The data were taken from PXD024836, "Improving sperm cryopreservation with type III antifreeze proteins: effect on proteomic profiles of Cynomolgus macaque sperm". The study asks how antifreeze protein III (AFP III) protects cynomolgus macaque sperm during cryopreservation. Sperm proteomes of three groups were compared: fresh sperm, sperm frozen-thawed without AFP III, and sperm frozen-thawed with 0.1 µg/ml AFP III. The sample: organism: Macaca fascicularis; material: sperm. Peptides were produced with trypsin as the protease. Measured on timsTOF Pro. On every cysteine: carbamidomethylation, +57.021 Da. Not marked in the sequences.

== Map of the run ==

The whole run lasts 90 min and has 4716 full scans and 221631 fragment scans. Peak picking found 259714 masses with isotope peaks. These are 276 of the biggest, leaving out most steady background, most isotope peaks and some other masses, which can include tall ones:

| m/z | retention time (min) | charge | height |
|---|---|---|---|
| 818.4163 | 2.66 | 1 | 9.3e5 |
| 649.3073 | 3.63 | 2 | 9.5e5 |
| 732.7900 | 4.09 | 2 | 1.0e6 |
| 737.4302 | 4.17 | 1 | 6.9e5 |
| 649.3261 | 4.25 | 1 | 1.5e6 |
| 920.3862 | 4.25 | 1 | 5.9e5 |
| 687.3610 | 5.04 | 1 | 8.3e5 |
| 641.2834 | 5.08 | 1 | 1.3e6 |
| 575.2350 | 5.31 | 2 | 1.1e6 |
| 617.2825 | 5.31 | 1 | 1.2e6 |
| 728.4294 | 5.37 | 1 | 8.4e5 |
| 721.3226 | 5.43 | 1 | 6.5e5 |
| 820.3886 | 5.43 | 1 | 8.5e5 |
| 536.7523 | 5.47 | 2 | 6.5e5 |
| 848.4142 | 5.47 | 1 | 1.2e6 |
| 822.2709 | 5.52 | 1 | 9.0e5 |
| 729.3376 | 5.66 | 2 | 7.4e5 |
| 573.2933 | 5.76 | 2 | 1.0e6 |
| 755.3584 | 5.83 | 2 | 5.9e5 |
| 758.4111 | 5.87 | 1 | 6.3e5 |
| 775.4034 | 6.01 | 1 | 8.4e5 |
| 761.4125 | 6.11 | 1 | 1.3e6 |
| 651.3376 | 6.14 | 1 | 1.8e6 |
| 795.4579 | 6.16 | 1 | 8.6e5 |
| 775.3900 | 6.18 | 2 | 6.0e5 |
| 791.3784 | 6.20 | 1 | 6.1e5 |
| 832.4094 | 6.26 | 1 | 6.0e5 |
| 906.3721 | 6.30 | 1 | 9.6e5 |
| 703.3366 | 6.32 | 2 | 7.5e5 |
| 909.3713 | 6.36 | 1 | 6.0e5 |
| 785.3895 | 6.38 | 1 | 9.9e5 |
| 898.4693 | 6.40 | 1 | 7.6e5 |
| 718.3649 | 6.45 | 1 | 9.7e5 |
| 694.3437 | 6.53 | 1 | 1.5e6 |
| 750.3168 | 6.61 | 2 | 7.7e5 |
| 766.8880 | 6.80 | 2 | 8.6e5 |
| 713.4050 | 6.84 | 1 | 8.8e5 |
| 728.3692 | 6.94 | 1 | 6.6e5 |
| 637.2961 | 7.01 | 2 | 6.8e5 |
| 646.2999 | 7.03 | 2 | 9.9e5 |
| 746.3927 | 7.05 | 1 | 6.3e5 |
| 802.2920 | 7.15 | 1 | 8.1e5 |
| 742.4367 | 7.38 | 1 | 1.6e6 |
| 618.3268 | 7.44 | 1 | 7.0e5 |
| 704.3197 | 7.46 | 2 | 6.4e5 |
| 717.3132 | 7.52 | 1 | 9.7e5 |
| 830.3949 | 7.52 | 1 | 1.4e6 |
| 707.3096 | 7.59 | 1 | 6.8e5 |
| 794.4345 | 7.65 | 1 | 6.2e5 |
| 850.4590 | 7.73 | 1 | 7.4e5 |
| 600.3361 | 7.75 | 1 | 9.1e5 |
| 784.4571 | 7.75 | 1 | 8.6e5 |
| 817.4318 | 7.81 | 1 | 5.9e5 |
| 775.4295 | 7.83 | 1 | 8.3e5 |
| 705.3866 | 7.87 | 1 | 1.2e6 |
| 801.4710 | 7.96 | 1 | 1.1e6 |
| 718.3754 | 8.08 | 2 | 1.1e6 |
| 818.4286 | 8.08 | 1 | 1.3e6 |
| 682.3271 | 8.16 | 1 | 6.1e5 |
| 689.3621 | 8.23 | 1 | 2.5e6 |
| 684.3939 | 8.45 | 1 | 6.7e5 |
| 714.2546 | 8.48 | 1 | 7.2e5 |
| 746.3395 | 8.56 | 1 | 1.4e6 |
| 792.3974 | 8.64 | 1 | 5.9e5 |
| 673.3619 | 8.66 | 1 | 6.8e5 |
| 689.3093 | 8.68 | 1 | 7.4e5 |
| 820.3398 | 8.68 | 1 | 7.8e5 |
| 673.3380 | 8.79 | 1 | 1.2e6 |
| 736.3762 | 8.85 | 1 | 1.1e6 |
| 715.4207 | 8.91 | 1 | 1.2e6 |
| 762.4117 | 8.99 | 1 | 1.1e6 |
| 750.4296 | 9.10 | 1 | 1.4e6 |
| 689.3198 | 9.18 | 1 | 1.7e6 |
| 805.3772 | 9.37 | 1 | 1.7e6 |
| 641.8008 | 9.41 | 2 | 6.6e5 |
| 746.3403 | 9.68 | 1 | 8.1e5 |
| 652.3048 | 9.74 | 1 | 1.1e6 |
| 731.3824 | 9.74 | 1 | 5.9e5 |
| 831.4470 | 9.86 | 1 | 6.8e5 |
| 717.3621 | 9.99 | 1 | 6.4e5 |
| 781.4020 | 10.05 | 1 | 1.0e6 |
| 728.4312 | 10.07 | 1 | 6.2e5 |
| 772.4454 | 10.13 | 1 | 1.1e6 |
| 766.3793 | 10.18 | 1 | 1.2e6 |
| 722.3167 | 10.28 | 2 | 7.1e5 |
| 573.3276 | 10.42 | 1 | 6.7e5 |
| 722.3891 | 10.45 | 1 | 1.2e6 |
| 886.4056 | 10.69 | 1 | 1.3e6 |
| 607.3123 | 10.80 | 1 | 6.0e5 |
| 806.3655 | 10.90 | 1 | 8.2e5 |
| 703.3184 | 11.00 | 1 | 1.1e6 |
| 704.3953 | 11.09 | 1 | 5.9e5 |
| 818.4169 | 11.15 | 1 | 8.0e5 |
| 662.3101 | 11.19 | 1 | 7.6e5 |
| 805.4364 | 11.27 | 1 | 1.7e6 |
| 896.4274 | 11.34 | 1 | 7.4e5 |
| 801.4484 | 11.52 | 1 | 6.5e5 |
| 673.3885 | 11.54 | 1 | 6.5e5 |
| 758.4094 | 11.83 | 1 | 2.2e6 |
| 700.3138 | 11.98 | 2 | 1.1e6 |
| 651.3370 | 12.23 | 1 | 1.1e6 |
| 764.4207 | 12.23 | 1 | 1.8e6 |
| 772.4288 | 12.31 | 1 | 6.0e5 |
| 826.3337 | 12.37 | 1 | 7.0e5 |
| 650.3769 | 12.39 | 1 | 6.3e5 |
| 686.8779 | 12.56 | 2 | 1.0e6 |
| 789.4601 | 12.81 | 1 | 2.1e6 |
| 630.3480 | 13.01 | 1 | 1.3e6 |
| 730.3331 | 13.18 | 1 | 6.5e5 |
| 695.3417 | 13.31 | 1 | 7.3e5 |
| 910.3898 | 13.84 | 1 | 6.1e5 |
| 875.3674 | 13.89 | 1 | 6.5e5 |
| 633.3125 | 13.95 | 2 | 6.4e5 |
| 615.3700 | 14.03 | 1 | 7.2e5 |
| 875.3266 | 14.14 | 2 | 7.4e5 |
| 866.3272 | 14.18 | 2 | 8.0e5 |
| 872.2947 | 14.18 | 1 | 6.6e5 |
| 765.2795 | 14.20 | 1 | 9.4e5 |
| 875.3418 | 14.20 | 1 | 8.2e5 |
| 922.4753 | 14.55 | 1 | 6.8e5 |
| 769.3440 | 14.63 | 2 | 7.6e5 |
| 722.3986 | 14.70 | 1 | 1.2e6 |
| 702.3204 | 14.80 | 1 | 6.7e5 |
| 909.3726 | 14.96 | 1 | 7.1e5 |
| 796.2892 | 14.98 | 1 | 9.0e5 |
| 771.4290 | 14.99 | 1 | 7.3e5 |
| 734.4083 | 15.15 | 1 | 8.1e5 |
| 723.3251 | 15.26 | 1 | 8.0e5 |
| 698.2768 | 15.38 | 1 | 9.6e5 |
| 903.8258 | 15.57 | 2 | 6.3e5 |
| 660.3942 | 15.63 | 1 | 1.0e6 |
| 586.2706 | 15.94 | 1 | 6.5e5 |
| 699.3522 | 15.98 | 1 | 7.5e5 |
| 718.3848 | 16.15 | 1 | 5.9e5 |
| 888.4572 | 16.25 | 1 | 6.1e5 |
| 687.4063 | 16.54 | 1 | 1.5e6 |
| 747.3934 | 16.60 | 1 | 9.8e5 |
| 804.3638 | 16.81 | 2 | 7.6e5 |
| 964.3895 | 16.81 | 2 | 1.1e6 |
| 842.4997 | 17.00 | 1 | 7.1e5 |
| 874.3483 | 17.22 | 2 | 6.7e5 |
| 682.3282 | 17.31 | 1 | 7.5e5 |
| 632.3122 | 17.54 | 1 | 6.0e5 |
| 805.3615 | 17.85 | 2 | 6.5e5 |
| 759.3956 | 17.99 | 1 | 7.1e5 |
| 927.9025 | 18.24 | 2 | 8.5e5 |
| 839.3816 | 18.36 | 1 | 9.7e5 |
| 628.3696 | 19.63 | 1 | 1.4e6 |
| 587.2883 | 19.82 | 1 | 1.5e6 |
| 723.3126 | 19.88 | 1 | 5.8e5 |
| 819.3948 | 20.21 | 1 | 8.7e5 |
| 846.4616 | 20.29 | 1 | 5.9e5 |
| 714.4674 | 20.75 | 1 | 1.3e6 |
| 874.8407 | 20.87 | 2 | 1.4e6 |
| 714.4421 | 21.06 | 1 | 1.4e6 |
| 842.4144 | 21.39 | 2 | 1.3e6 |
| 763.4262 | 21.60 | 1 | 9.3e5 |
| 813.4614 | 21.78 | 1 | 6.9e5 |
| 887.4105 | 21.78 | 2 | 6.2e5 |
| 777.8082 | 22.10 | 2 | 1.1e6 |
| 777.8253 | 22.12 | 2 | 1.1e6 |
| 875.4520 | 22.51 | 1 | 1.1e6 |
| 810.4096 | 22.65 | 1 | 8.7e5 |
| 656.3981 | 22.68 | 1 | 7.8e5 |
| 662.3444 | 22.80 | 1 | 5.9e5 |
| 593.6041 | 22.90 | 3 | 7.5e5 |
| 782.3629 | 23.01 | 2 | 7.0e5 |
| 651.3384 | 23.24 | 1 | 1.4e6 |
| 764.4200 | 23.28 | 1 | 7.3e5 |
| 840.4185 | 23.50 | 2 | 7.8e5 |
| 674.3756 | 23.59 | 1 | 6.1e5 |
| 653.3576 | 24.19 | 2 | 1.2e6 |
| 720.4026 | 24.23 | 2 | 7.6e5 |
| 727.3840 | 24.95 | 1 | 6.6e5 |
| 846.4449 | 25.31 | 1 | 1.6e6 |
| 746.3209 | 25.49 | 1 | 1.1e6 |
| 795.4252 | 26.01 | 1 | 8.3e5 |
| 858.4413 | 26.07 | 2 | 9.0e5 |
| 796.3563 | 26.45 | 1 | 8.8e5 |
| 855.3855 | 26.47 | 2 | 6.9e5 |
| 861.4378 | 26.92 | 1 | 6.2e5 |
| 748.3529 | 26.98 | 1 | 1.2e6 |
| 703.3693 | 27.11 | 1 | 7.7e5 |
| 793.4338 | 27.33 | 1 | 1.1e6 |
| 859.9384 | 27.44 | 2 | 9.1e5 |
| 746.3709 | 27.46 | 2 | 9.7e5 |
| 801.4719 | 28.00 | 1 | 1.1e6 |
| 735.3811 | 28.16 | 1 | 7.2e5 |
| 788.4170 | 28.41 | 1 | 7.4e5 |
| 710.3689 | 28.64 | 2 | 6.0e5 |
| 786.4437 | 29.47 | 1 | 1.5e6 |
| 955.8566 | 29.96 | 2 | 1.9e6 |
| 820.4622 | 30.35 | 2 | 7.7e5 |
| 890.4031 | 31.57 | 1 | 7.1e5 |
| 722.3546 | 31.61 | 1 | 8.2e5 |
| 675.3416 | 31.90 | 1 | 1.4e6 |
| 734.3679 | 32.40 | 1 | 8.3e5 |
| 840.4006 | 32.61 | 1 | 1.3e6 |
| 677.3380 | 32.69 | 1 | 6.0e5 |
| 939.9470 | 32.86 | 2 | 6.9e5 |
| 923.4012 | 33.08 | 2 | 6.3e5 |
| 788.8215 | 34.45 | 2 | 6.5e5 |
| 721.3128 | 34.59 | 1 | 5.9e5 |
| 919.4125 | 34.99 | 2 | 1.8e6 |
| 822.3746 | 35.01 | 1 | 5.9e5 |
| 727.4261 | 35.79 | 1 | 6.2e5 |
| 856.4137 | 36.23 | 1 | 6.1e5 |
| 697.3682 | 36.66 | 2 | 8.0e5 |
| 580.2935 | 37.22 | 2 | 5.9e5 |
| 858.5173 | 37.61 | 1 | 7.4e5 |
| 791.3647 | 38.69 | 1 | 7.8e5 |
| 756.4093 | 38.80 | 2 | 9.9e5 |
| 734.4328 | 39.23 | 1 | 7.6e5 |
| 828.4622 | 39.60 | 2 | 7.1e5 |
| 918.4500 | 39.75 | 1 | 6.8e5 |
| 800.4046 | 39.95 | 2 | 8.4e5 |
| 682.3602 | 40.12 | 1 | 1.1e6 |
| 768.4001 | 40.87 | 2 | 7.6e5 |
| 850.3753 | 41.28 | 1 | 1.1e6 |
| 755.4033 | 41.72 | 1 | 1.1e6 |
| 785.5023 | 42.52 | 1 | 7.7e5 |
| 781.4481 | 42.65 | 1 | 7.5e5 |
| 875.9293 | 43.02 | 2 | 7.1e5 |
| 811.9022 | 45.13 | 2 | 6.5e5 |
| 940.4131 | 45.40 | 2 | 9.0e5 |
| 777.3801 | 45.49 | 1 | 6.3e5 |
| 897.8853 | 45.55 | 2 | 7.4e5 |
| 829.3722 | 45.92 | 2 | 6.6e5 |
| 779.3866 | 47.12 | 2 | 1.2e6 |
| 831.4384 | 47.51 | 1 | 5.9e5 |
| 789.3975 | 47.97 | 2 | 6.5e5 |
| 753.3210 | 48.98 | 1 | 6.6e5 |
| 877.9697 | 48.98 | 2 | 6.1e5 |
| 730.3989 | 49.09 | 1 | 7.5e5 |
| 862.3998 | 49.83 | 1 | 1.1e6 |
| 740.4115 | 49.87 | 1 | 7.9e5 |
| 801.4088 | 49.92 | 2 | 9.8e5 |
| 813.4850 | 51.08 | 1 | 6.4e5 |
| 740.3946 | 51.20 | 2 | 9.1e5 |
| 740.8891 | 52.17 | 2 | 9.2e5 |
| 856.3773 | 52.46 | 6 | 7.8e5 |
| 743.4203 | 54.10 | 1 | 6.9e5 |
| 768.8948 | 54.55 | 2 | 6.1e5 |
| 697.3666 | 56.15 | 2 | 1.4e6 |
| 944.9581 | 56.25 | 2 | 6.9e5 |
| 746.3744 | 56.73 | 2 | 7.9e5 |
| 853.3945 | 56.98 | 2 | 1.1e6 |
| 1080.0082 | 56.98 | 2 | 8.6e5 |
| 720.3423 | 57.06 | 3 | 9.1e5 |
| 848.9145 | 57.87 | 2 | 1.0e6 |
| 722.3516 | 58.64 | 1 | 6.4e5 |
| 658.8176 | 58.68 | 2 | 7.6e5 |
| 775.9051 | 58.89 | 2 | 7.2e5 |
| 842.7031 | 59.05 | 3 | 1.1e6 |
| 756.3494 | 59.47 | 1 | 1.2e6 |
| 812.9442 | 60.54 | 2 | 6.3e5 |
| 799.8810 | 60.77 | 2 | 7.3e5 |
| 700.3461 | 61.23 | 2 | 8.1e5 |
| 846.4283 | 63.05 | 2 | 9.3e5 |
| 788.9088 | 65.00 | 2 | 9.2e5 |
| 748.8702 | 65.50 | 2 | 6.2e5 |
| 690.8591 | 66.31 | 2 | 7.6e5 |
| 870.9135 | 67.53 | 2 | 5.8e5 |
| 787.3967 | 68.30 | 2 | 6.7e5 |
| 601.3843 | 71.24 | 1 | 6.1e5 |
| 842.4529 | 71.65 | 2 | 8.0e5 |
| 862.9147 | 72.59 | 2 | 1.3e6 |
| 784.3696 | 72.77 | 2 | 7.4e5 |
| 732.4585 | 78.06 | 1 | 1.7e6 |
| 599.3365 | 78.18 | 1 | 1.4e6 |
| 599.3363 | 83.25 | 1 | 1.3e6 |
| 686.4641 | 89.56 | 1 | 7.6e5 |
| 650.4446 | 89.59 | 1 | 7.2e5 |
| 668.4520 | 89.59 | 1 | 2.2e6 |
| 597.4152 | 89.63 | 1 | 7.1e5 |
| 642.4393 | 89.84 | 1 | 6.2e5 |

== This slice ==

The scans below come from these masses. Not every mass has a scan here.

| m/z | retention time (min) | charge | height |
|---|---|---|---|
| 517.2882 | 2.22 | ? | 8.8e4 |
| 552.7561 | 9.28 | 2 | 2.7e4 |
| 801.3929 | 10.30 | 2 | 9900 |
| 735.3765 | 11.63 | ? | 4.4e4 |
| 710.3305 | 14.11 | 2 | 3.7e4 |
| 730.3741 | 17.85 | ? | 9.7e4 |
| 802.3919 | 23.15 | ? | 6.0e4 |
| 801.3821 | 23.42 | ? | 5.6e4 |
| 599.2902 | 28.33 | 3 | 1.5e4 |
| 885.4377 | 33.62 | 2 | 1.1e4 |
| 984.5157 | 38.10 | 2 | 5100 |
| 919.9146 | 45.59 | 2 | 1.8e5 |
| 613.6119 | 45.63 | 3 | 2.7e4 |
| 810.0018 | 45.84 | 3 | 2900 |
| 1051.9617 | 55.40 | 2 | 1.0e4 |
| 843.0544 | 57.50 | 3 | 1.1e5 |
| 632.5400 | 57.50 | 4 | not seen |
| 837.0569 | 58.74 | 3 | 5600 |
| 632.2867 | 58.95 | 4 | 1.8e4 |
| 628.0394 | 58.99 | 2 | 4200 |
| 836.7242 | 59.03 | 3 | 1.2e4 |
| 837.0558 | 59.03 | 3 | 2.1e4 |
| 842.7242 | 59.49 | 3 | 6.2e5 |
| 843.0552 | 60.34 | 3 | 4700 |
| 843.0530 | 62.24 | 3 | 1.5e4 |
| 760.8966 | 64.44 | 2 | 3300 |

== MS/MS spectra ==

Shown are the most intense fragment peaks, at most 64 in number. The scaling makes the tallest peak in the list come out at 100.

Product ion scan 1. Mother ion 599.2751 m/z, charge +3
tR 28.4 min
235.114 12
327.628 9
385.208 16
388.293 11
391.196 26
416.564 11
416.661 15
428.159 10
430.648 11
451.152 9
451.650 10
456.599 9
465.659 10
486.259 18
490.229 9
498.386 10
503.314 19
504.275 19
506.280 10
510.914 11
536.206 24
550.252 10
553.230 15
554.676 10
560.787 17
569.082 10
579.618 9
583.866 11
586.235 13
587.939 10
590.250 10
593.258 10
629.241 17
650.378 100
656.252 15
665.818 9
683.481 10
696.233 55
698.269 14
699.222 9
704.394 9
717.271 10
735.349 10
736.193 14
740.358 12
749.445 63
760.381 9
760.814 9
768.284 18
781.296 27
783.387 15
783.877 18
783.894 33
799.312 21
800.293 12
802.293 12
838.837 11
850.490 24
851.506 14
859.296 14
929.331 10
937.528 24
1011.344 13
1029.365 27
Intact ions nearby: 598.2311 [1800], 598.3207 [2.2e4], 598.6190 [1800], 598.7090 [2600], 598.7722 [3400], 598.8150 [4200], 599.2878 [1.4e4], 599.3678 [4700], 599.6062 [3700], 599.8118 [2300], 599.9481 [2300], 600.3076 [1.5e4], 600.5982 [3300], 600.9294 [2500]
Likeliest peptide: DDPHACYSTVFDKLK
Probability correct: 99%
Assigned peaks:
* 650.378 = y5
* 749.445 = y6
* 696.233 = b6
* 1029.365 = b9-H2O
* 391.196 = int FDK
* 937.528 = y8
* 536.206 = b5
* 850.490 = y7
* 503.314 = y4
* 504.275 = int FDKL
* 629.241 = int PHACY
* 783.387 = y13^2
* 859.296 = b7
* 388.293 = y3

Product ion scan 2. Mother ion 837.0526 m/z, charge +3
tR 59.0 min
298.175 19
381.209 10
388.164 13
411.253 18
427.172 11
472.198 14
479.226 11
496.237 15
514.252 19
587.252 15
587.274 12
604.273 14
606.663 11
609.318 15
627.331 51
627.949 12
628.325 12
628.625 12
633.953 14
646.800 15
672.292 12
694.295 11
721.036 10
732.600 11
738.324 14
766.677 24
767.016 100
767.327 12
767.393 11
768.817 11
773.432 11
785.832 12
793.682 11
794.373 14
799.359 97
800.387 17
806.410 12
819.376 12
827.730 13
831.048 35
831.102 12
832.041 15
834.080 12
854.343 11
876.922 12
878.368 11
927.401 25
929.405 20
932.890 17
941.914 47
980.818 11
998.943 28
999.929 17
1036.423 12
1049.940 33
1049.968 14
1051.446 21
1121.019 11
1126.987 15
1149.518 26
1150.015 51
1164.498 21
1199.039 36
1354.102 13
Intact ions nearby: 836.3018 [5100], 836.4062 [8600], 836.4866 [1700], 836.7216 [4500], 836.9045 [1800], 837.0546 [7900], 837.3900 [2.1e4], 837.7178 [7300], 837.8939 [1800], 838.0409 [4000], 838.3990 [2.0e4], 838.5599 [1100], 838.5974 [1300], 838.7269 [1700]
Likeliest peptide: no peptide assigned

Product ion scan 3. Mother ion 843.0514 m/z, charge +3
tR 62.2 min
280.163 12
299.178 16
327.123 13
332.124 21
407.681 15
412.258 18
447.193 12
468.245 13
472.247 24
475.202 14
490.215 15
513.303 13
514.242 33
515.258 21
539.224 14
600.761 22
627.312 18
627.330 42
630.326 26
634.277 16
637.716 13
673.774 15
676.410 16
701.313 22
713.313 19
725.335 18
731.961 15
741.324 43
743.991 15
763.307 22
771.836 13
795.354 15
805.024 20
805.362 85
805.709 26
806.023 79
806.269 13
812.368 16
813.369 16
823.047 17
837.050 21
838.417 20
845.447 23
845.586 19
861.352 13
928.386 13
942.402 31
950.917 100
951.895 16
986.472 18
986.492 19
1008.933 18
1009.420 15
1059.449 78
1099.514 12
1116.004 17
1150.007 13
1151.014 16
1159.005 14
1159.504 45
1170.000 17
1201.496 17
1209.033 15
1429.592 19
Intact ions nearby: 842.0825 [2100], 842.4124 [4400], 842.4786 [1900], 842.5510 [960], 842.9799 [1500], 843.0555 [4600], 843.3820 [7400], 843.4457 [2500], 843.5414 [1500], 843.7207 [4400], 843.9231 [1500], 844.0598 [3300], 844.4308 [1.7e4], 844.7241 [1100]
Likeliest peptide: IPSITDPNFINNCLDAHN[+0.9840]EWR
Probability correct: 75%
Next best: none of these (25%)
Assigned peaks:
* 950.917 = y15^2
* 805.362 = y20^3
* 627.330 = b6
* 942.402 = y15-NH3^2
* 837.050 = prec-H2O^3
* 1429.592 = y11
* 1201.496 = y9
* 795.354 = y6-H2O
* 1159.005 = y19^2
* 1150.007 = y19-H2O^2
* 928.386 = y7
* 771.836 = y12^2
* 280.163 = b3-H2O

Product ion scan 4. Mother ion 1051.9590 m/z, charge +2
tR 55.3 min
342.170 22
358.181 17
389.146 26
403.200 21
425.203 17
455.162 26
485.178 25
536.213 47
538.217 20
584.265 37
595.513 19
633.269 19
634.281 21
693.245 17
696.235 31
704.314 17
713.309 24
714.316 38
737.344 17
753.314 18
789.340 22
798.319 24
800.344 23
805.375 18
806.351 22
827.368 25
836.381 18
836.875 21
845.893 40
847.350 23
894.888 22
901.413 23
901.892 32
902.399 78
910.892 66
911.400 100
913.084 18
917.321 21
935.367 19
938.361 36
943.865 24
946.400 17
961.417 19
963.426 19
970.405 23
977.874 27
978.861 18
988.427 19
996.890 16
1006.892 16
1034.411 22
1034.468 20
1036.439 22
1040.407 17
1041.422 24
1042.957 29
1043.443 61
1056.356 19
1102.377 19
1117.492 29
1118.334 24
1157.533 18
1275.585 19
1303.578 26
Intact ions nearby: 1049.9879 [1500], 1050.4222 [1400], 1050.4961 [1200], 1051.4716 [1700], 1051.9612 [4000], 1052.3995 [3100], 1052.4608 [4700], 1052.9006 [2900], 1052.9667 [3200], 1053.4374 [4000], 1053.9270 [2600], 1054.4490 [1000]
Likeliest peptide: GQERPDDFTASVSEGIMTY
Probability correct: 60%
Next best: none of these (40%)
Assigned peaks:
* 911.400 = b17^2 iso1
* 902.399 = b17-NH3^2
* 910.892 = b17^2
* 1043.443 = prec-NH3^2
* 584.265 = y5
* 901.892 = b17-H2O^2
* 1117.492 = b10
* 1042.957 = prec-H2O^2
* 1303.578 = b12
* 713.309 = y6
* 798.319 = b7
* 800.344 = y7
* 894.888 = y16^2
* 836.875 = b16-NH3^2
* 961.417 = b18^2
* 1275.585 = a12
* 836.381 = b16-H2O^2

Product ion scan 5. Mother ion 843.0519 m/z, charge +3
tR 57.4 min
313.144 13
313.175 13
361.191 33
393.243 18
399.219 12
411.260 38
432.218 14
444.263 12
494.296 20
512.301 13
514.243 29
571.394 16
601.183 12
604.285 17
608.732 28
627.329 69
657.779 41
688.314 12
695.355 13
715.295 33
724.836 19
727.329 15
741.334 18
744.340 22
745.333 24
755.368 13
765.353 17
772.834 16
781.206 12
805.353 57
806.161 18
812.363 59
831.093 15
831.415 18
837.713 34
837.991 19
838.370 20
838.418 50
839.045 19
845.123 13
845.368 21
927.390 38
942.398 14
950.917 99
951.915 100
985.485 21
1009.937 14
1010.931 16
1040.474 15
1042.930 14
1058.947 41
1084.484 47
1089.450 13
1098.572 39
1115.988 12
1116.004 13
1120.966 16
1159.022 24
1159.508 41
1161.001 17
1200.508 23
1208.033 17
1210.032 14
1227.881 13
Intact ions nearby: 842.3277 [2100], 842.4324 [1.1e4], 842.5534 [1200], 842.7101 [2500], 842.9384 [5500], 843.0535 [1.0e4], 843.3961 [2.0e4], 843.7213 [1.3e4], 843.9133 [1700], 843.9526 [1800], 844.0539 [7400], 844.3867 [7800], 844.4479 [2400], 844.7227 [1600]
Likeliest peptide: IPSITDPNFIN[+0.9840]NCLDAHNEWR
Probability correct: 80%
Next best: PISITDPNFIN[+0.9840]NCLDAHNEWR (10%); IPSITDPNFINN[+0.9840]CLDAHNEWR (10%)
Assigned peaks, assuming the first:
* 950.917 = y15^2
* 627.329 = b6
* 812.363 = y6
* 805.353 = y20^3
* 838.418 = b8
* 657.779 = y10^2
* 1058.947 = y17^2
* 1098.572 = b10
* 411.260 = b4
* 927.390 = y7
* 361.191 = y2
* 715.295 = y11^2
* 514.243 = int PSITD
* 1159.022 = y19^2
* 1200.508 = y9
* 845.368 = y13^2
* 985.485 = b9
* 494.296 = b5-H2O
* 741.334 = y5
* 393.243 = b4-H2O
* 604.285 = y4
* 1010.931 = b18-NH3^2
* 1040.474 = y8
* 942.398 = y15-NH3^2
* 512.301 = b5
* 399.219 = int PSIT

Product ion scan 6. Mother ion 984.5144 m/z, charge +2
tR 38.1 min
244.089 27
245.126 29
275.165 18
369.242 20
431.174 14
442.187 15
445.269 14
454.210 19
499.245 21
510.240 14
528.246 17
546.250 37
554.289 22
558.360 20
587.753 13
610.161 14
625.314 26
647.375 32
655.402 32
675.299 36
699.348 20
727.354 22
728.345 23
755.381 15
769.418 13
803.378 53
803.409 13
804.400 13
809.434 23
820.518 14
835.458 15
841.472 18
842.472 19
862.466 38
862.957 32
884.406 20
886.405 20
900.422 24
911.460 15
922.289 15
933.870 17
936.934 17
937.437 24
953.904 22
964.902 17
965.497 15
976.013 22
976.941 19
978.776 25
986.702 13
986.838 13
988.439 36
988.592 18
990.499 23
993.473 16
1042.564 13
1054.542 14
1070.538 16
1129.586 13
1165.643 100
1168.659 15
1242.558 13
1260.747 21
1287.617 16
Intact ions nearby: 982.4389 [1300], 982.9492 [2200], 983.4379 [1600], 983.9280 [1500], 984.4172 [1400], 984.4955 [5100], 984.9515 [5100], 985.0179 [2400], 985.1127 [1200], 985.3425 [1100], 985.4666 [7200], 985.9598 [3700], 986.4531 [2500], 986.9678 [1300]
Likeliest peptide: MLVSDEKPGIGGEPLLGQK
Probability correct: 99%
Assigned peaks:
* 1165.643 = y12
* 862.466 = y17^2
* 546.250 = b5
* 675.299 = b6
* 655.402 = y6
* 647.375 = y13^2
* 245.126 = b2
* 244.089 = int GGE
* 976.013 = prec-NH3^2
* 558.360 = y5
* 842.472 = y8 iso1
* 841.472 = y8
* 275.165 = y2
* 528.246 = b5-H2O
* 1070.538 = b10
* 911.460 = b18^2
* 431.174 = int VSDE
* 445.269 = y4
* 803.409 = b7
* 804.400 = y16-NH3^2
* 769.418 = y15^2

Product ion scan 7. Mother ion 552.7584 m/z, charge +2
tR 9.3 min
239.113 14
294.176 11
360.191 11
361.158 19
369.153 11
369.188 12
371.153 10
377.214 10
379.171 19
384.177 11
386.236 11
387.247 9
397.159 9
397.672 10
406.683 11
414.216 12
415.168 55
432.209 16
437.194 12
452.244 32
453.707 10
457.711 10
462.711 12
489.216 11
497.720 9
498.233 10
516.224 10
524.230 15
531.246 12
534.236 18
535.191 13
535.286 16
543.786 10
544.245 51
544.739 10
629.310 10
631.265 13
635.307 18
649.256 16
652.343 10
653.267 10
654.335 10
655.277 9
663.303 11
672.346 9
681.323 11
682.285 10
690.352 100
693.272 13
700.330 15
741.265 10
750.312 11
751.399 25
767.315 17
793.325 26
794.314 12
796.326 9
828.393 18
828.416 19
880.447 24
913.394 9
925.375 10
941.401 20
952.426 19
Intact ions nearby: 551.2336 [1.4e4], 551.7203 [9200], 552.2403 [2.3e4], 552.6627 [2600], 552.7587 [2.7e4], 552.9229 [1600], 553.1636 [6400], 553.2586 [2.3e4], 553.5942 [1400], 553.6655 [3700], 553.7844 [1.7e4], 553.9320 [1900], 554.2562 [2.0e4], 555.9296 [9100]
Likeliest peptide: YNHHTGTFK
Probability correct: 90%
Assigned peaks:
* 690.352 = y6
* 415.168 = b3
* 544.245 = prec-NH3^2
* 452.244 = y4
* 793.325 = b7-H2O
* 941.401 = b8-NH3
* 535.286 = y5-H2O
* 239.113 = int HT
* 535.191 = b4-NH3
* 693.272 = b6-NH3
* 794.314 = b7-NH3
* 414.216 = y7^2
* 462.711 = y8-NH3^2
* 294.176 = y2
* 377.214 = y3-H2O
* 397.672 = b7-NH3^2
* 653.267 = b5
* 672.346 = y6-H2O
* 397.159 = b3-H2O

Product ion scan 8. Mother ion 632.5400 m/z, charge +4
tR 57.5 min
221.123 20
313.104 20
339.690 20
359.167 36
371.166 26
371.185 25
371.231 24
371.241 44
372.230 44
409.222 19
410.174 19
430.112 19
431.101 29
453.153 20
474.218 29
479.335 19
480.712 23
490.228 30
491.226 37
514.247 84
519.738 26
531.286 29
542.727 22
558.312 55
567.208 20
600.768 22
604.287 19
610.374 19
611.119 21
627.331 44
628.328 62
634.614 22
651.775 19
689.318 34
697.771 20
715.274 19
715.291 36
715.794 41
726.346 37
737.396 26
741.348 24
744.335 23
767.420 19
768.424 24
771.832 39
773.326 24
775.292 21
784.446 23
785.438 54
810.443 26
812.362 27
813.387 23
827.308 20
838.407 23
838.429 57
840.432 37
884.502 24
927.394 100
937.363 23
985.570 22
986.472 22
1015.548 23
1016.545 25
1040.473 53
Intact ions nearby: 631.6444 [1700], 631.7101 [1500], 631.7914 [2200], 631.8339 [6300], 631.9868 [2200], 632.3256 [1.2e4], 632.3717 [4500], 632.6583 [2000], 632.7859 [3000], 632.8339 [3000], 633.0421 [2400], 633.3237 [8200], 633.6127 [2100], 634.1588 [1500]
Likeliest peptide: IPSITDPNFIN[+0.9840]NCLDAHNEWR
Probability correct: 50%
Next best: IPSITDPNFINN[+0.9840]CLDAHNEWR (40%)
The site of the modification is ambiguous.
Assigned peaks, assuming the first:
* 927.394 = y7
* 514.247 = int PSITD
* 838.429 = b8
* 1040.473 = y8
* 627.331 = b6
* 715.794 = y11^2 iso1
* 771.832 = y12^2
* 715.291 = y11^2
* 359.167 = int PNF
* 490.228 = int NFIN[+0.9840]
* 812.362 = y6
* 371.166 = y5^2
* 741.348 = y5
* 600.768 = y9^2
* 604.287 = y4

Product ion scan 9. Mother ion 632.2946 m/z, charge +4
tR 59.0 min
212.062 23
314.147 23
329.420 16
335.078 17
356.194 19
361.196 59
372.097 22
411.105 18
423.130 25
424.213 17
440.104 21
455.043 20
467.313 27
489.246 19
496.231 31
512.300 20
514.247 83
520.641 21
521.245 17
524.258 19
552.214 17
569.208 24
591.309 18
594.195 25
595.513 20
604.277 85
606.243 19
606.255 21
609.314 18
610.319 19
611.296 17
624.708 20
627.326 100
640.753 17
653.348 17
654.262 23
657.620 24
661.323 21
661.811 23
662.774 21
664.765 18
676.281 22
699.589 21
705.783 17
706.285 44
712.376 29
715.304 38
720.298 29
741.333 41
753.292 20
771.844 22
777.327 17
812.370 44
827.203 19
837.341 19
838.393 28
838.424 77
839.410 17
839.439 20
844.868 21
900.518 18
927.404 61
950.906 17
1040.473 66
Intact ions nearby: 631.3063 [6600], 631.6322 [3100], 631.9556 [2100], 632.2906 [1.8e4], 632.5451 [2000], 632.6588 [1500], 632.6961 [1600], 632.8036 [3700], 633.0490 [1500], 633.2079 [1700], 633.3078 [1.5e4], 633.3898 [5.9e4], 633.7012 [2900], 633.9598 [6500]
Likeliest peptide: IPSITDPNFINNCLDAHNEWR
Probability correct: 90%
Assigned peaks:
* 627.326 = b6
* 604.277 = y4
* 514.247 = int PSITD
* 838.424 = b8
* 1040.473 = y8
* 927.404 = y7
* 361.196 = y2
* 812.370 = y6
* 706.285 = y11-NH3^2
* 741.333 = y5
* 844.868 = y13^2
* 512.300 = b5
* 609.314 = b6-H2O
* 611.296 = int PSITDP
* 705.783 = y11-H2O^2

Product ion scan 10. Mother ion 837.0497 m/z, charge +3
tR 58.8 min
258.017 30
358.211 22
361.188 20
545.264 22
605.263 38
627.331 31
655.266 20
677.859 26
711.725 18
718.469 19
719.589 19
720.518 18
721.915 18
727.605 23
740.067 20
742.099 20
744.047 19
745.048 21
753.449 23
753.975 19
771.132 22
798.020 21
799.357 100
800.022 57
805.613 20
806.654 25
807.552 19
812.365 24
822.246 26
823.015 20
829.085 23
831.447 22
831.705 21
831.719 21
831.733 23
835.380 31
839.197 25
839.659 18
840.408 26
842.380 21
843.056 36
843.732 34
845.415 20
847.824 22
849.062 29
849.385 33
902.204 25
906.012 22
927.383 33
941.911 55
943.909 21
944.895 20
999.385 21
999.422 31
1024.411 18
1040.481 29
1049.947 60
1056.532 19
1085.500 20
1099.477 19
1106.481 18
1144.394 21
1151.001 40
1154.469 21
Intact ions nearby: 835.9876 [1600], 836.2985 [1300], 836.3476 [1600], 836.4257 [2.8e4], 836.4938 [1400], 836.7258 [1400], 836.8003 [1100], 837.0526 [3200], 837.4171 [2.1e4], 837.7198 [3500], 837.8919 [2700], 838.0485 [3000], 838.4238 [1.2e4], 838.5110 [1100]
Likeliest peptide: IPSITDPN[-17.0265]FINNCLDAHNEWR
Probability correct: 15%
Next best: IPSITDPNFIN[-17.0265]NCLDAHNEWR (15%); IPSITDPNFINN[-17.0265]CLDAHNEWR (10%); none of these (60%)
The site of the modification is ambiguous.
Assigned peaks, assuming the first:
* 799.357 = y20^3
* 1049.947 = y17^2
* 941.911 = y15^2
* 627.331 = b6
* 999.422 = y16^2
* 1040.481 = y8
* 812.365 = y6
* 1106.481 = y18^2

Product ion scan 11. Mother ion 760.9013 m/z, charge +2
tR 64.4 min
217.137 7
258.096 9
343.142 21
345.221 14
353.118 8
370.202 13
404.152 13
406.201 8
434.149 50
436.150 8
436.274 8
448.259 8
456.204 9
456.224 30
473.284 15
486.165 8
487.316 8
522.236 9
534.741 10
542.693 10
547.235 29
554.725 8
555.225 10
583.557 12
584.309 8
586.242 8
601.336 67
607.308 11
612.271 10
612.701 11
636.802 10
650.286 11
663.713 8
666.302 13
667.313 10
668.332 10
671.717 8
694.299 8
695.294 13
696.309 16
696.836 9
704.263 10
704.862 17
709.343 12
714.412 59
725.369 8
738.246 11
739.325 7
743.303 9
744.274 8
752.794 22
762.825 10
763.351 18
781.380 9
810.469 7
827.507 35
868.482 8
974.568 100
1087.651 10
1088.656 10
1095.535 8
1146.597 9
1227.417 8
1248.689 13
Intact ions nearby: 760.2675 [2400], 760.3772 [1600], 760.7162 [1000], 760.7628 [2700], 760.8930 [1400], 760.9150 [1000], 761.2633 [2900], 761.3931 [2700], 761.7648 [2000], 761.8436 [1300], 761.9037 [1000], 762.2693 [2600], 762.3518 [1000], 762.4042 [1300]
Likeliest peptide: LCCIFLLQQIGR
Probability correct: 99%
Assigned peaks:
* 974.568 = y8
* 601.336 = y5
* 714.412 = y6
* 434.149 = b3
* 827.507 = y7
* 547.235 = b4
* 473.284 = y4
* 345.221 = y3
* 370.202 = int LQQ
* 666.302 = a5
* 1088.656 = y9 iso1
* 1087.651 = y9
* 694.299 = b5
* 584.309 = y5-NH3
* 810.469 = y7-NH3

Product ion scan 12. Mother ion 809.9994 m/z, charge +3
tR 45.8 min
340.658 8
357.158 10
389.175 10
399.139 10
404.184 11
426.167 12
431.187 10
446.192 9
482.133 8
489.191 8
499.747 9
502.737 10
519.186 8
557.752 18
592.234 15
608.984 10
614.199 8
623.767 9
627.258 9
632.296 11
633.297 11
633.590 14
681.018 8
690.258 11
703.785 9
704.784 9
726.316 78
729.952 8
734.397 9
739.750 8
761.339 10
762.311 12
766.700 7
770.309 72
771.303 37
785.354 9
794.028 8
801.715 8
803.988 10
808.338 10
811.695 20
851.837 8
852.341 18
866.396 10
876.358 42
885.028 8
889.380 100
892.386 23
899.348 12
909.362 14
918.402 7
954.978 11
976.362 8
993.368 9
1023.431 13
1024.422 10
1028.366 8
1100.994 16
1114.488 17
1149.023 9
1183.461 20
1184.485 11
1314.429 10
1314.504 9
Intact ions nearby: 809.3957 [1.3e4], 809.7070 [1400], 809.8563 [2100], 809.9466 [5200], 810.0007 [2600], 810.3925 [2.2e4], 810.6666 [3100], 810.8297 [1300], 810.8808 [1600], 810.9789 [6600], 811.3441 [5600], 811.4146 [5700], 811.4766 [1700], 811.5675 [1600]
Likeliest peptide: THCIDVYPQMCFDEDINDR
Probability correct: 99%
Assigned peaks:
* 889.380 = b7
* 726.316 = b6
* 770.309 = y12^2
* 876.358 = y7
* 892.386 = y14-H2O^2
* 1183.461 = y9
* 557.752 = b9^2
* 1114.488 = b9
* 592.234 = y9^2
* 1023.431 = y8
* 404.184 = y3
* 632.296 = y5
* 357.158 = int PQM
* 399.139 = b3
* 803.988 = prec-H2O^3
* 761.339 = y6
* 627.258 = b5
* 1314.504 = y10
* 851.837 = y13^2

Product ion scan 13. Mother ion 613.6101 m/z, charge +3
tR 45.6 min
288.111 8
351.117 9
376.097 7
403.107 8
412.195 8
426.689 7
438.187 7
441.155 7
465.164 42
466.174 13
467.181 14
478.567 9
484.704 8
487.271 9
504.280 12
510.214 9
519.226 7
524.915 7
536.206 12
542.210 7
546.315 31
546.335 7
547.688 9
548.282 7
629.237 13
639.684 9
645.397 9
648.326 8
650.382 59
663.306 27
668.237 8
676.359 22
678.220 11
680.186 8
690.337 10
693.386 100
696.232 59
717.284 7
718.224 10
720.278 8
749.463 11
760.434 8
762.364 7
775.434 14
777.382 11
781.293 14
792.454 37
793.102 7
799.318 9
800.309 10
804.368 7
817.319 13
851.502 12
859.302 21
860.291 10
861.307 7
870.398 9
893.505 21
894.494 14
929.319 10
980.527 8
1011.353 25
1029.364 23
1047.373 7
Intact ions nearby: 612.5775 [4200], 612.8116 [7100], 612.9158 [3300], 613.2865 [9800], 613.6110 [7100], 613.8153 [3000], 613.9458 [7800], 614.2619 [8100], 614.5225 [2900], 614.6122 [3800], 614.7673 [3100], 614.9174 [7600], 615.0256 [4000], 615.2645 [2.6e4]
Compared with scan 1, the neutral mass is about 43.01 Da heavier. Shared peaks include that scan's b5, b6 and b7. Moved by the same mass: scan 1's y4 to 546.315, y5 to 693.386, y6 to 792.454, y7 to 893.505, y8 to 980.527.
Likeliest peptide: DDPHACYSTVFDK[+43.0058]LK
Probability correct: 85%
Next best: none of these (15%)
Assigned peaks:
* 693.386 = y5
* 696.232 = b6
* 465.164 = b4
* 792.454 = y6
* 546.315 = y4
* 1029.364 = b9-H2O
* 676.359 = y5-NH3
* 893.505 = y7
* 859.302 = b7
* 775.434 = y6-NH3
* 536.206 = b5
* 678.220 = b6-H2O
* 980.527 = y8
* 668.237 = a6
* 1047.373 = b9

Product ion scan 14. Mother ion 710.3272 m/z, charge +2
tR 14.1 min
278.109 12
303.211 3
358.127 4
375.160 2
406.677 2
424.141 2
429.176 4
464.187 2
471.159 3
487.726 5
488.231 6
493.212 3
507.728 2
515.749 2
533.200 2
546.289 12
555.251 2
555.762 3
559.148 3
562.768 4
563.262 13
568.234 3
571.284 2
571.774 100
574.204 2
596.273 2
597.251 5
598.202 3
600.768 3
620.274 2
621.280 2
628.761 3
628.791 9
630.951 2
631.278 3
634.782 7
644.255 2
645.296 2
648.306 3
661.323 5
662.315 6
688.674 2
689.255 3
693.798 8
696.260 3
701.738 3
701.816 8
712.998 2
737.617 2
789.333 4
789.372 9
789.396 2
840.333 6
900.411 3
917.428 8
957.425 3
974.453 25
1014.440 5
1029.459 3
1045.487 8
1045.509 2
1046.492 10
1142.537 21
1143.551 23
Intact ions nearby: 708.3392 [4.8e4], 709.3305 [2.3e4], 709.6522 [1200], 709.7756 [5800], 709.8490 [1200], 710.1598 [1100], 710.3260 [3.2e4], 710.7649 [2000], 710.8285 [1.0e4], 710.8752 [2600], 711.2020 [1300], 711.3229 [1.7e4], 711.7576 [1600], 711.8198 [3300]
Likeliest peptide: YNPAGQQDQDRK
Probability correct: 99%
Assigned peaks:
* 571.774 = y10^2
* 974.453 = y8
* 1142.537 = y10
* 563.262 = y10-NH3^2
* 278.109 = b2
* 546.289 = y4
* 628.791 = y11^2
* 701.816 = prec-NH3^2
* 917.428 = y7
* 597.251 = int PAGQQD
* 661.323 = y5
* 487.726 = y8^2
* 562.768 = y10-H2O^2
* 429.176 = b4-NH3
* 303.211 = y2
* 957.425 = y8-NH3
* 628.761 = b11-NH3^2
* 900.411 = y7-NH3
* 631.278 = b6
* 375.160 = b3
* 789.396 = y6
* 620.274 = y11-NH3^2
* 1045.509 = y9

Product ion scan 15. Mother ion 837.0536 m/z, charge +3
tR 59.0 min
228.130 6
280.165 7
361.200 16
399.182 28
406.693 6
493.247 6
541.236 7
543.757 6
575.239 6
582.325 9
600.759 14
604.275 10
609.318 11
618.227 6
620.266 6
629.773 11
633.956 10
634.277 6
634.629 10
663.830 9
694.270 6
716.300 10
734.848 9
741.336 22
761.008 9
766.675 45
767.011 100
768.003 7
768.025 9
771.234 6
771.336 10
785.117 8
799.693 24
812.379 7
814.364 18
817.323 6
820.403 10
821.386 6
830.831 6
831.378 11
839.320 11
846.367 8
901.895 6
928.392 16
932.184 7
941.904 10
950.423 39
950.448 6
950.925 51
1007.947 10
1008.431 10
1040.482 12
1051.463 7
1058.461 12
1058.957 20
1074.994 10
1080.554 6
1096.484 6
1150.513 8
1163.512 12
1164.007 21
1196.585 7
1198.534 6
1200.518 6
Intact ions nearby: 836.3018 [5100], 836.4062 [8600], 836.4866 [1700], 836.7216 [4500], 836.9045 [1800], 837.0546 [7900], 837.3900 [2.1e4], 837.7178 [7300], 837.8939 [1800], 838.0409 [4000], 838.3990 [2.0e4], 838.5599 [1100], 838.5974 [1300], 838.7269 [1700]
Likeliest peptide: none found

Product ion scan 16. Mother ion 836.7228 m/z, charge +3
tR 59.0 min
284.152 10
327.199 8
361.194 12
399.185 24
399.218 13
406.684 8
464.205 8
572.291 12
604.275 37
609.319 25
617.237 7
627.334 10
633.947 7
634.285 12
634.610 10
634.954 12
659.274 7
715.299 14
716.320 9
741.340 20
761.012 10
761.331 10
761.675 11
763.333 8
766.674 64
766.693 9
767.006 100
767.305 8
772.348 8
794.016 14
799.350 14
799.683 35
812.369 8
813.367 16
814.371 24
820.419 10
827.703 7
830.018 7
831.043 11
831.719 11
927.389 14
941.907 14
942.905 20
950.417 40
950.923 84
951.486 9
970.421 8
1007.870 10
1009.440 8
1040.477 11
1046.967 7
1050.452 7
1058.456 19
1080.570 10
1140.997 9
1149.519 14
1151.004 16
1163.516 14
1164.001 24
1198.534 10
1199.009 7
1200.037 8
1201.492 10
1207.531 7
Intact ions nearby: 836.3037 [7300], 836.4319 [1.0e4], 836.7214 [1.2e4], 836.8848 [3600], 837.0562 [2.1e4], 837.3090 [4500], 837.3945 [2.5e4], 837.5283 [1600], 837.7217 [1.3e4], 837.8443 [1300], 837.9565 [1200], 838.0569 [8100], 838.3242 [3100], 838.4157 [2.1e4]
Against scan 9, the neutral mass is about 18.00 Da lighter. Shared peaks include scan 9's y2, y4, y5, y6, y7 and y8. Moved by the same mass: scan 9's b6 to 609.319, b8 to 820.419.
Likeliest peptide: IPS[-18.0106]ITDPNFINNCLDAHNEWR
Probability correct: 80%
Next best: none of these (20%)
Assigned peaks:
* 767.006 = y19^3 iso1
* 950.923 = y15^2 iso1
* 766.674 = y19^3
* 950.417 = y15^2
* 604.275 = y4
* 609.319 = b6
* 399.185 = int S[-18.0106]ITD
* 741.340 = y5
* 1058.456 = y17^2
* 927.389 = y7
* 1149.519 = y19^2
* 941.907 = y15-NH3^2
* 361.194 = y2
* 831.043 = prec-NH3^3
* 1040.477 = y8
* 1080.570 = b10
* 820.419 = b8
* 1140.997 = y19-NH3^2
* 464.205 = y7^2
* 812.369 = y6
* 406.684 = y6^2

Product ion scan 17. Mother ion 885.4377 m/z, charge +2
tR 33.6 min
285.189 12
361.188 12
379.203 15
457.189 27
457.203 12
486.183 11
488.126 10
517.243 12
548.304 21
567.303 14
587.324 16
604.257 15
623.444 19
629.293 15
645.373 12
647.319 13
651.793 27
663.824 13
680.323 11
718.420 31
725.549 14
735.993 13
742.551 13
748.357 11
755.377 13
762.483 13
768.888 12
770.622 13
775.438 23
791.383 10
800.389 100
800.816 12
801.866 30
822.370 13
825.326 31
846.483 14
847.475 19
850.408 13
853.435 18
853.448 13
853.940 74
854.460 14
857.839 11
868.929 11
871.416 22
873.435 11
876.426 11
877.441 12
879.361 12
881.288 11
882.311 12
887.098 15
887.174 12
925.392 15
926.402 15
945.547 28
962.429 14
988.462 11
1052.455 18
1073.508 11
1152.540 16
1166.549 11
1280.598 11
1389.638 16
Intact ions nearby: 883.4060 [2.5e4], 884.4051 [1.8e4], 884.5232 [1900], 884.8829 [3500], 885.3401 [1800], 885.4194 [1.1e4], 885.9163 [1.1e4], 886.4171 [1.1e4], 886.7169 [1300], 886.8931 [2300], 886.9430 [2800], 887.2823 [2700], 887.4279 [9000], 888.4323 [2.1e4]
Likeliest peptide: GIPLSHLQVDGGM[+15.9949]TSNK
Probability correct: 75%
Next best: none of these (25%)
Assigned peaks:
* 800.389 = y15^2
* 825.326 = y8
* 718.420 = b7
* 945.547 = b9
* 651.793 = y12^2
* 1052.455 = y10
* 1389.638 = y13
* 587.324 = b6-H2O
* 846.483 = b8
* 755.377 = b15^2
* 853.448 = prec-CH4SO^2
* 876.426 = prec-H2O^2
* 988.462 = y10-CH4SO
* 791.383 = y15-H2O^2

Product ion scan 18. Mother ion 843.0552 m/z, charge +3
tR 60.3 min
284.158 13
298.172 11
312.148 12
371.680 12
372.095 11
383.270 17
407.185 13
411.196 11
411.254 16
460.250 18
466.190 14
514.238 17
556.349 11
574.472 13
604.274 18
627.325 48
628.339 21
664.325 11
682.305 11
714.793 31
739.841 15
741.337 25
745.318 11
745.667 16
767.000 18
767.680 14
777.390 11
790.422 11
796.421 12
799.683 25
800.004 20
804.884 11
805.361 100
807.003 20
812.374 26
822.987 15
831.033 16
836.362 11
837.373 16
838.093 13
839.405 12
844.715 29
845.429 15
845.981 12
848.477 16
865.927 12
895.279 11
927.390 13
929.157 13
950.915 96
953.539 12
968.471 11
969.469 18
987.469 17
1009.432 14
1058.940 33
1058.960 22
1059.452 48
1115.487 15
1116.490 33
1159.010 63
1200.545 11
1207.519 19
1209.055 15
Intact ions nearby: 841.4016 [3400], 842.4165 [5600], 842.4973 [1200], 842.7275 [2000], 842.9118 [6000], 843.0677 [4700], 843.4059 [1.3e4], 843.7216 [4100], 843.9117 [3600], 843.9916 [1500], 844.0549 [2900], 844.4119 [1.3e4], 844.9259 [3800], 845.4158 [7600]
Compared with scan 9, this peptide measures about 0.99 Da heavier. Shared peaks include scan 9's b6, y4, y5, y6 and y7. Shifted by that mass: that scan's b8 to 839.405.
Likeliest peptide: IPSITDPN[+0.9840]FINNCLDAHNEWR
Probability correct: 95%
Assigned peaks:
* 805.361 = y20^3
* 950.915 = y15^2
* 1159.010 = y19^2
* 627.325 = b6
* 714.793 = y11^2
* 812.374 = y6
* 741.337 = y5
* 1058.960 = y17^2
* 1207.519 = y20^2
* 604.274 = y4
* 969.469 = b9-NH3
* 411.254 = b4
* 837.373 = prec-NH3^3
* 1115.487 = y18^2
* 927.390 = y7
* 839.405 = b8
* 836.362 = y13-NH3^2
* 968.471 = b9-H2O
* 298.172 = b3

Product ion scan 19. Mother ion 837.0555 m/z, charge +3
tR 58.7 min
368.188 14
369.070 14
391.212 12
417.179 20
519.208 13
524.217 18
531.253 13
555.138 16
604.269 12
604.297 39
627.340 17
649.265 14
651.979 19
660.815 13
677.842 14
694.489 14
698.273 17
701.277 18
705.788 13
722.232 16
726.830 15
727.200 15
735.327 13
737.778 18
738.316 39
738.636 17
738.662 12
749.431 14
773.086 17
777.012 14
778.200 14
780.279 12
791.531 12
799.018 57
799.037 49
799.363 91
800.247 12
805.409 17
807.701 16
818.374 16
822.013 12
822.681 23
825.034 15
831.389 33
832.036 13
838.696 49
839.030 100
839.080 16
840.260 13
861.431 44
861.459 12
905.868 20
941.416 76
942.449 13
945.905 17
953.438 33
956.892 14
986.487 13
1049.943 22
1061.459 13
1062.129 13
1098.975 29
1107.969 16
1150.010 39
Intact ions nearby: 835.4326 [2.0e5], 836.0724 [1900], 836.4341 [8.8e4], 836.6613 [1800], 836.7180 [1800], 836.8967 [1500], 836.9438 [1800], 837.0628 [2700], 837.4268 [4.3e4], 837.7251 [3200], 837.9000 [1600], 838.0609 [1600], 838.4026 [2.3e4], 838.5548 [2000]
Likeliest peptide: unidentified

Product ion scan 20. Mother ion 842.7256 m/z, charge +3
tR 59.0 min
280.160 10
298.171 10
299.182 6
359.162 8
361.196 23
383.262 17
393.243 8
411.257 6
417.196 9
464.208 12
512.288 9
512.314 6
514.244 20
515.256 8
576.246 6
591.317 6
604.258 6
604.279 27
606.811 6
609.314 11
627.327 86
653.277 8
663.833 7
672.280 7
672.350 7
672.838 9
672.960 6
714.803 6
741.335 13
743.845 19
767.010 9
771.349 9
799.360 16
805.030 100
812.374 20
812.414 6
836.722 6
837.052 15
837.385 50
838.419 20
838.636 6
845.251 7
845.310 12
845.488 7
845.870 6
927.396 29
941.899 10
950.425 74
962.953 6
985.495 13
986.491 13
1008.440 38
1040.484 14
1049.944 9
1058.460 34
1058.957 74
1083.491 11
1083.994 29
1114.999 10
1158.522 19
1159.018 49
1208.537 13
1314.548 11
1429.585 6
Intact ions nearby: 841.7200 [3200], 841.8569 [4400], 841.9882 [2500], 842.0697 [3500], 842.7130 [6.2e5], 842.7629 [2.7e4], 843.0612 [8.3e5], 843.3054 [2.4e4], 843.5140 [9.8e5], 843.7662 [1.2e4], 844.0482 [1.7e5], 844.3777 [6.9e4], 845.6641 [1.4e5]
The same neutral mass as scan 9, in a different charge state and at about the same time. Recurring here: scan 9's b6, b8, y2, y4, y5, y6, y7 and y8.
Likeliest peptide: IPSITDPNFINNCLDAHNEWR
Probability correct: 90%
Next best: PISITDPNFINNCLDAHNEWR (5%)
These differ by one swap of neighbours.
Assigned peaks, assuming the first:
* 805.030 = y20^3
* 627.327 = b6
* 950.425 = y15^2
* 1058.957 = y17^2 iso1
* 1159.018 = y19^2 iso1
* 1058.460 = y17^2
* 927.396 = y7
* 1083.994 = b19^2 iso1
* 604.279 = y4
* 361.196 = y2
* 514.244 = int PSITD
* 838.419 = b8
* 812.374 = y6
* 1158.522 = y19^2
* 383.262 = a4
* 837.052 = prec-NH3^3
* 1040.484 = y8
* 986.491 = b9 iso1
* 985.495 = b9
* 741.335 = y5
* 464.208 = y7^2
* 609.314 = b6-H2O
* 1083.491 = b19^2
* 1314.548 = y10
* 280.160 = b3-H2O
* 1114.999 = y18^2
* 298.171 = b3
* 941.899 = y15-NH3^2
* 1049.944 = y17-NH3^2
* 417.196 = int SITD
* 771.349 = y12^2
* 393.243 = b4-H2O
* 714.803 = y11^2
* 836.722 = prec-H2O^3
* 512.314 = b5
* 411.257 = b4

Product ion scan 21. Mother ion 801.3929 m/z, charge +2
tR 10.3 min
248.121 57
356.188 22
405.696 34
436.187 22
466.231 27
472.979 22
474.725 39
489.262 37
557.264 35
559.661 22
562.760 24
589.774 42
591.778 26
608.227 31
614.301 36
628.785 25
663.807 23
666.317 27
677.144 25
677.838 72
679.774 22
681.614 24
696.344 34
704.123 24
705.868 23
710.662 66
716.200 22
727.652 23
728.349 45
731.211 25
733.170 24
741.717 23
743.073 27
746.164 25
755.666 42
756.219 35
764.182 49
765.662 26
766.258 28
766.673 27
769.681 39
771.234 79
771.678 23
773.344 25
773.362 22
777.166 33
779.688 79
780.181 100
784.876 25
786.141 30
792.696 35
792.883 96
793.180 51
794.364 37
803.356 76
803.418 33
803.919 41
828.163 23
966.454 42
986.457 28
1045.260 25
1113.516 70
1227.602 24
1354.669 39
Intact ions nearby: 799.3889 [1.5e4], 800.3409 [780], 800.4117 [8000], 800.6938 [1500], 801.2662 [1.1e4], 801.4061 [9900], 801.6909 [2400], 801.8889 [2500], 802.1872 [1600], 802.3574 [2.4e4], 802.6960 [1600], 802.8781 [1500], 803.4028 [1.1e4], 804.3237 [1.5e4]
Likeliest peptide: SKPHSEAGTAFIQTQ
Probability correct: 65%
Next best: none of these (35%)
Assigned peaks:
* 792.883 = prec-NH3^2
* 677.838 = b13^2
* 1113.516 = b11
* 248.121 = y2
* 728.349 = b14^2
* 966.454 = b10
* 1354.669 = b13
* 474.725 = b10-H2O^2
* 794.364 = b8
* 489.262 = y4
* 557.264 = b11^2
* 666.317 = b6

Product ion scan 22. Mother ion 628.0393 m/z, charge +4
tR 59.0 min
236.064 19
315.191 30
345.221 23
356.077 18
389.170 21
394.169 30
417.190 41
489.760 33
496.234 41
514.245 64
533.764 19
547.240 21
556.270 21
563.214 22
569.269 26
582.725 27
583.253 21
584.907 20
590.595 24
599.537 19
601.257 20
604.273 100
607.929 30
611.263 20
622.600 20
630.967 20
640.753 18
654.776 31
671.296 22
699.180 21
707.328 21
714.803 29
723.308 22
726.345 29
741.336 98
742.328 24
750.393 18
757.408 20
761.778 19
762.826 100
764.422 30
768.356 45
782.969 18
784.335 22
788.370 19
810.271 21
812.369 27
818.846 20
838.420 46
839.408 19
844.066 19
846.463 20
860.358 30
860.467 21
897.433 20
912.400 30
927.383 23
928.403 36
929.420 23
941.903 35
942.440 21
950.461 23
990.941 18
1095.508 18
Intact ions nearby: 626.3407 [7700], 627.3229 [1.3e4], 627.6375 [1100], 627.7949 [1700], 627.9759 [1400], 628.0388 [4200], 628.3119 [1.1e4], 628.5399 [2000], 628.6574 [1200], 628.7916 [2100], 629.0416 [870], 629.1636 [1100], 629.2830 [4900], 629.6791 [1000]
Likeliest peptide: IPSITDPNFIN[-17.0265]NCLDAHNEWR
Probability correct: 15%
Next best: IPSITDPNFINN[-17.0265]CLDAHNEWR (15%); none of these (70%)
The site of the modification is ambiguous.
Assigned peaks, assuming the first:
* 604.273 = y4
* 762.826 = y12^2
* 741.336 = y5
* 514.245 = int PSITD
* 838.420 = b8
* 417.190 = int SITD
* 941.903 = y15^2
* 812.369 = y6
* 569.269 = int PNFIN[-17.0265]
* 927.383 = y7

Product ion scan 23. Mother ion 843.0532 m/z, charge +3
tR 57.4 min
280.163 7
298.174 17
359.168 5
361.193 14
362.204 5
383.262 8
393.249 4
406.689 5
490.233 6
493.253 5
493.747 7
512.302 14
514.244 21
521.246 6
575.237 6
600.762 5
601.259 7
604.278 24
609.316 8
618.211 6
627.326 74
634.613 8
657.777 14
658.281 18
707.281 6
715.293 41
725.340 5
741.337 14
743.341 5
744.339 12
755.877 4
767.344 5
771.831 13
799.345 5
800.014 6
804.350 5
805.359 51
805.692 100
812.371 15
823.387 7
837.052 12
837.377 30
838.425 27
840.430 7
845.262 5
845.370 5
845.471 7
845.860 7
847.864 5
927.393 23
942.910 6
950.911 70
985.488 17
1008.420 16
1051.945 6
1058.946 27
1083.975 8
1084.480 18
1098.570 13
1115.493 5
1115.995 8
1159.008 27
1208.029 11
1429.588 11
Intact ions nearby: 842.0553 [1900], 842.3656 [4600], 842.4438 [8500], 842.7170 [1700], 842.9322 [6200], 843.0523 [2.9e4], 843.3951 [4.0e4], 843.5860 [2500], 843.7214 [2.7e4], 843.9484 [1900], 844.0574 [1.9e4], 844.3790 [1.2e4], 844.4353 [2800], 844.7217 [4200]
The same precursor as scan 18, but 3 min earlier. A modification may sit on another residue here, which would move the fragments between the two sites. The peaks in common include scan 18's y5, y6, y7, y15^2, y17^2, y18^2, y19^2 and y20^3.
Likeliest peptide: IPSITDPNFIN[+0.9840]NCLDAHNEWR
Probability correct: 75%
Next best: IPSITDPNFINN[+0.9840]CLDAHNEWR (15%); PISITDPNFIN[+0.9840]NCLDAHNEWR (10%)
Assigned peaks, assuming the first:
* 805.692 = y20^3 iso1
* 627.326 = b6
* 950.911 = y15^2
* 805.359 = y20^3
* 715.293 = y11^2
* 837.377 = prec-NH3^3
* 1058.946 = y17^2
* 838.425 = b8
* 1159.008 = y19^2
* 604.278 = y4
* 927.393 = y7
* 514.244 = int PSITD
* 658.281 = y10^2 iso1
* 1084.480 = b19^2 iso1
* 985.488 = b9
* 298.174 = b3
* 1008.420 = y16^2
* 812.371 = y6
* 361.193 = y2
* 657.777 = y10^2
* 512.302 = b5
* 741.337 = y5
* 771.831 = y12^2
* 1098.570 = b10
* 837.052 = prec-H2O^3
* 1429.588 = y11
* 1115.995 = y18^2 iso1
* 1083.975 = b19^2
* 609.316 = b6-H2O
* 601.259 = y9^2 iso1
* 280.163 = b3-H2O
* 490.233 = y3
* 406.689 = y6^2
* 845.370 = y13^2
* 1115.493 = y18^2
* 600.762 = y9^2
* 359.168 = int PNF
* 393.249 = b4-H2O

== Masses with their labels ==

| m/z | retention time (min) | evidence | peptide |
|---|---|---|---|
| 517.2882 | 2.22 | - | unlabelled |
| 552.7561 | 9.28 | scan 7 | YNHHTGTFK |
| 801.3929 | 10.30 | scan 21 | SKPHSEAGTAFIQTQ (uncertain) |
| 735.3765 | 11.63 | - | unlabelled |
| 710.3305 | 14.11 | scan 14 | YNPAGQQDQDRK |
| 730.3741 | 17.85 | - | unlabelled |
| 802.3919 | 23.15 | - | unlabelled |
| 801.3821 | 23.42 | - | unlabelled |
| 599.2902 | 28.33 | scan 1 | DDPHACYSTVFDKLK |
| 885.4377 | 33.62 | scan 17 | GIPLSHLQVDGGM[+15.9949]TSNK (uncertain) |
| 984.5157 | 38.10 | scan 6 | MLVSDEKPGIGGEPLLGQK |
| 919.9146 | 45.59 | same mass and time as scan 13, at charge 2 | DDPHACYSTVFDK[+43.0058]LK |
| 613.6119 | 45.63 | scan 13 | DDPHACYSTVFDK[+43.0058]LK |
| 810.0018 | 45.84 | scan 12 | THCIDVYPQMCFDEDINDR |
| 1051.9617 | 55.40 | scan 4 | GQERPDDFTASVSEGIMTY (uncertain) |
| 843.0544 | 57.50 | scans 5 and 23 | IPSITDPNFIN[+0.9840]NCLDAHNEWR (site uncertain) |
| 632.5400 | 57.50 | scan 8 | IPSITDPNFIN[+0.9840]NCLDAHNEWR (site uncertain) |
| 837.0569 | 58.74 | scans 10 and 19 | IPSITDPN[-17.0265]FINNCLDAHNEWR (only a guess) |
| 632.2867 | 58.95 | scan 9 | IPSITDPNFINNCLDAHNEWR |
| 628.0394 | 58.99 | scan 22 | IPSITDPNFIN[-17.0265]NCLDAHNEWR (only a guess) |
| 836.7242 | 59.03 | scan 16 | IPS[-18.0106]ITDPNFINNCLDAHNEWR (uncertain) |
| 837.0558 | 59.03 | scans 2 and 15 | unlabelled |
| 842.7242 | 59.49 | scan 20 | IPSITDPNFINNCLDAHNEWR |
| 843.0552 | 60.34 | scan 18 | IPSITDPN[+0.9840]FINNCLDAHNEWR |
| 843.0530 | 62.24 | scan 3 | IPSITDPNFINNCLDAHN[+0.9840]EWR (uncertain) |
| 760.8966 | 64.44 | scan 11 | LCCIFLLQQIGR |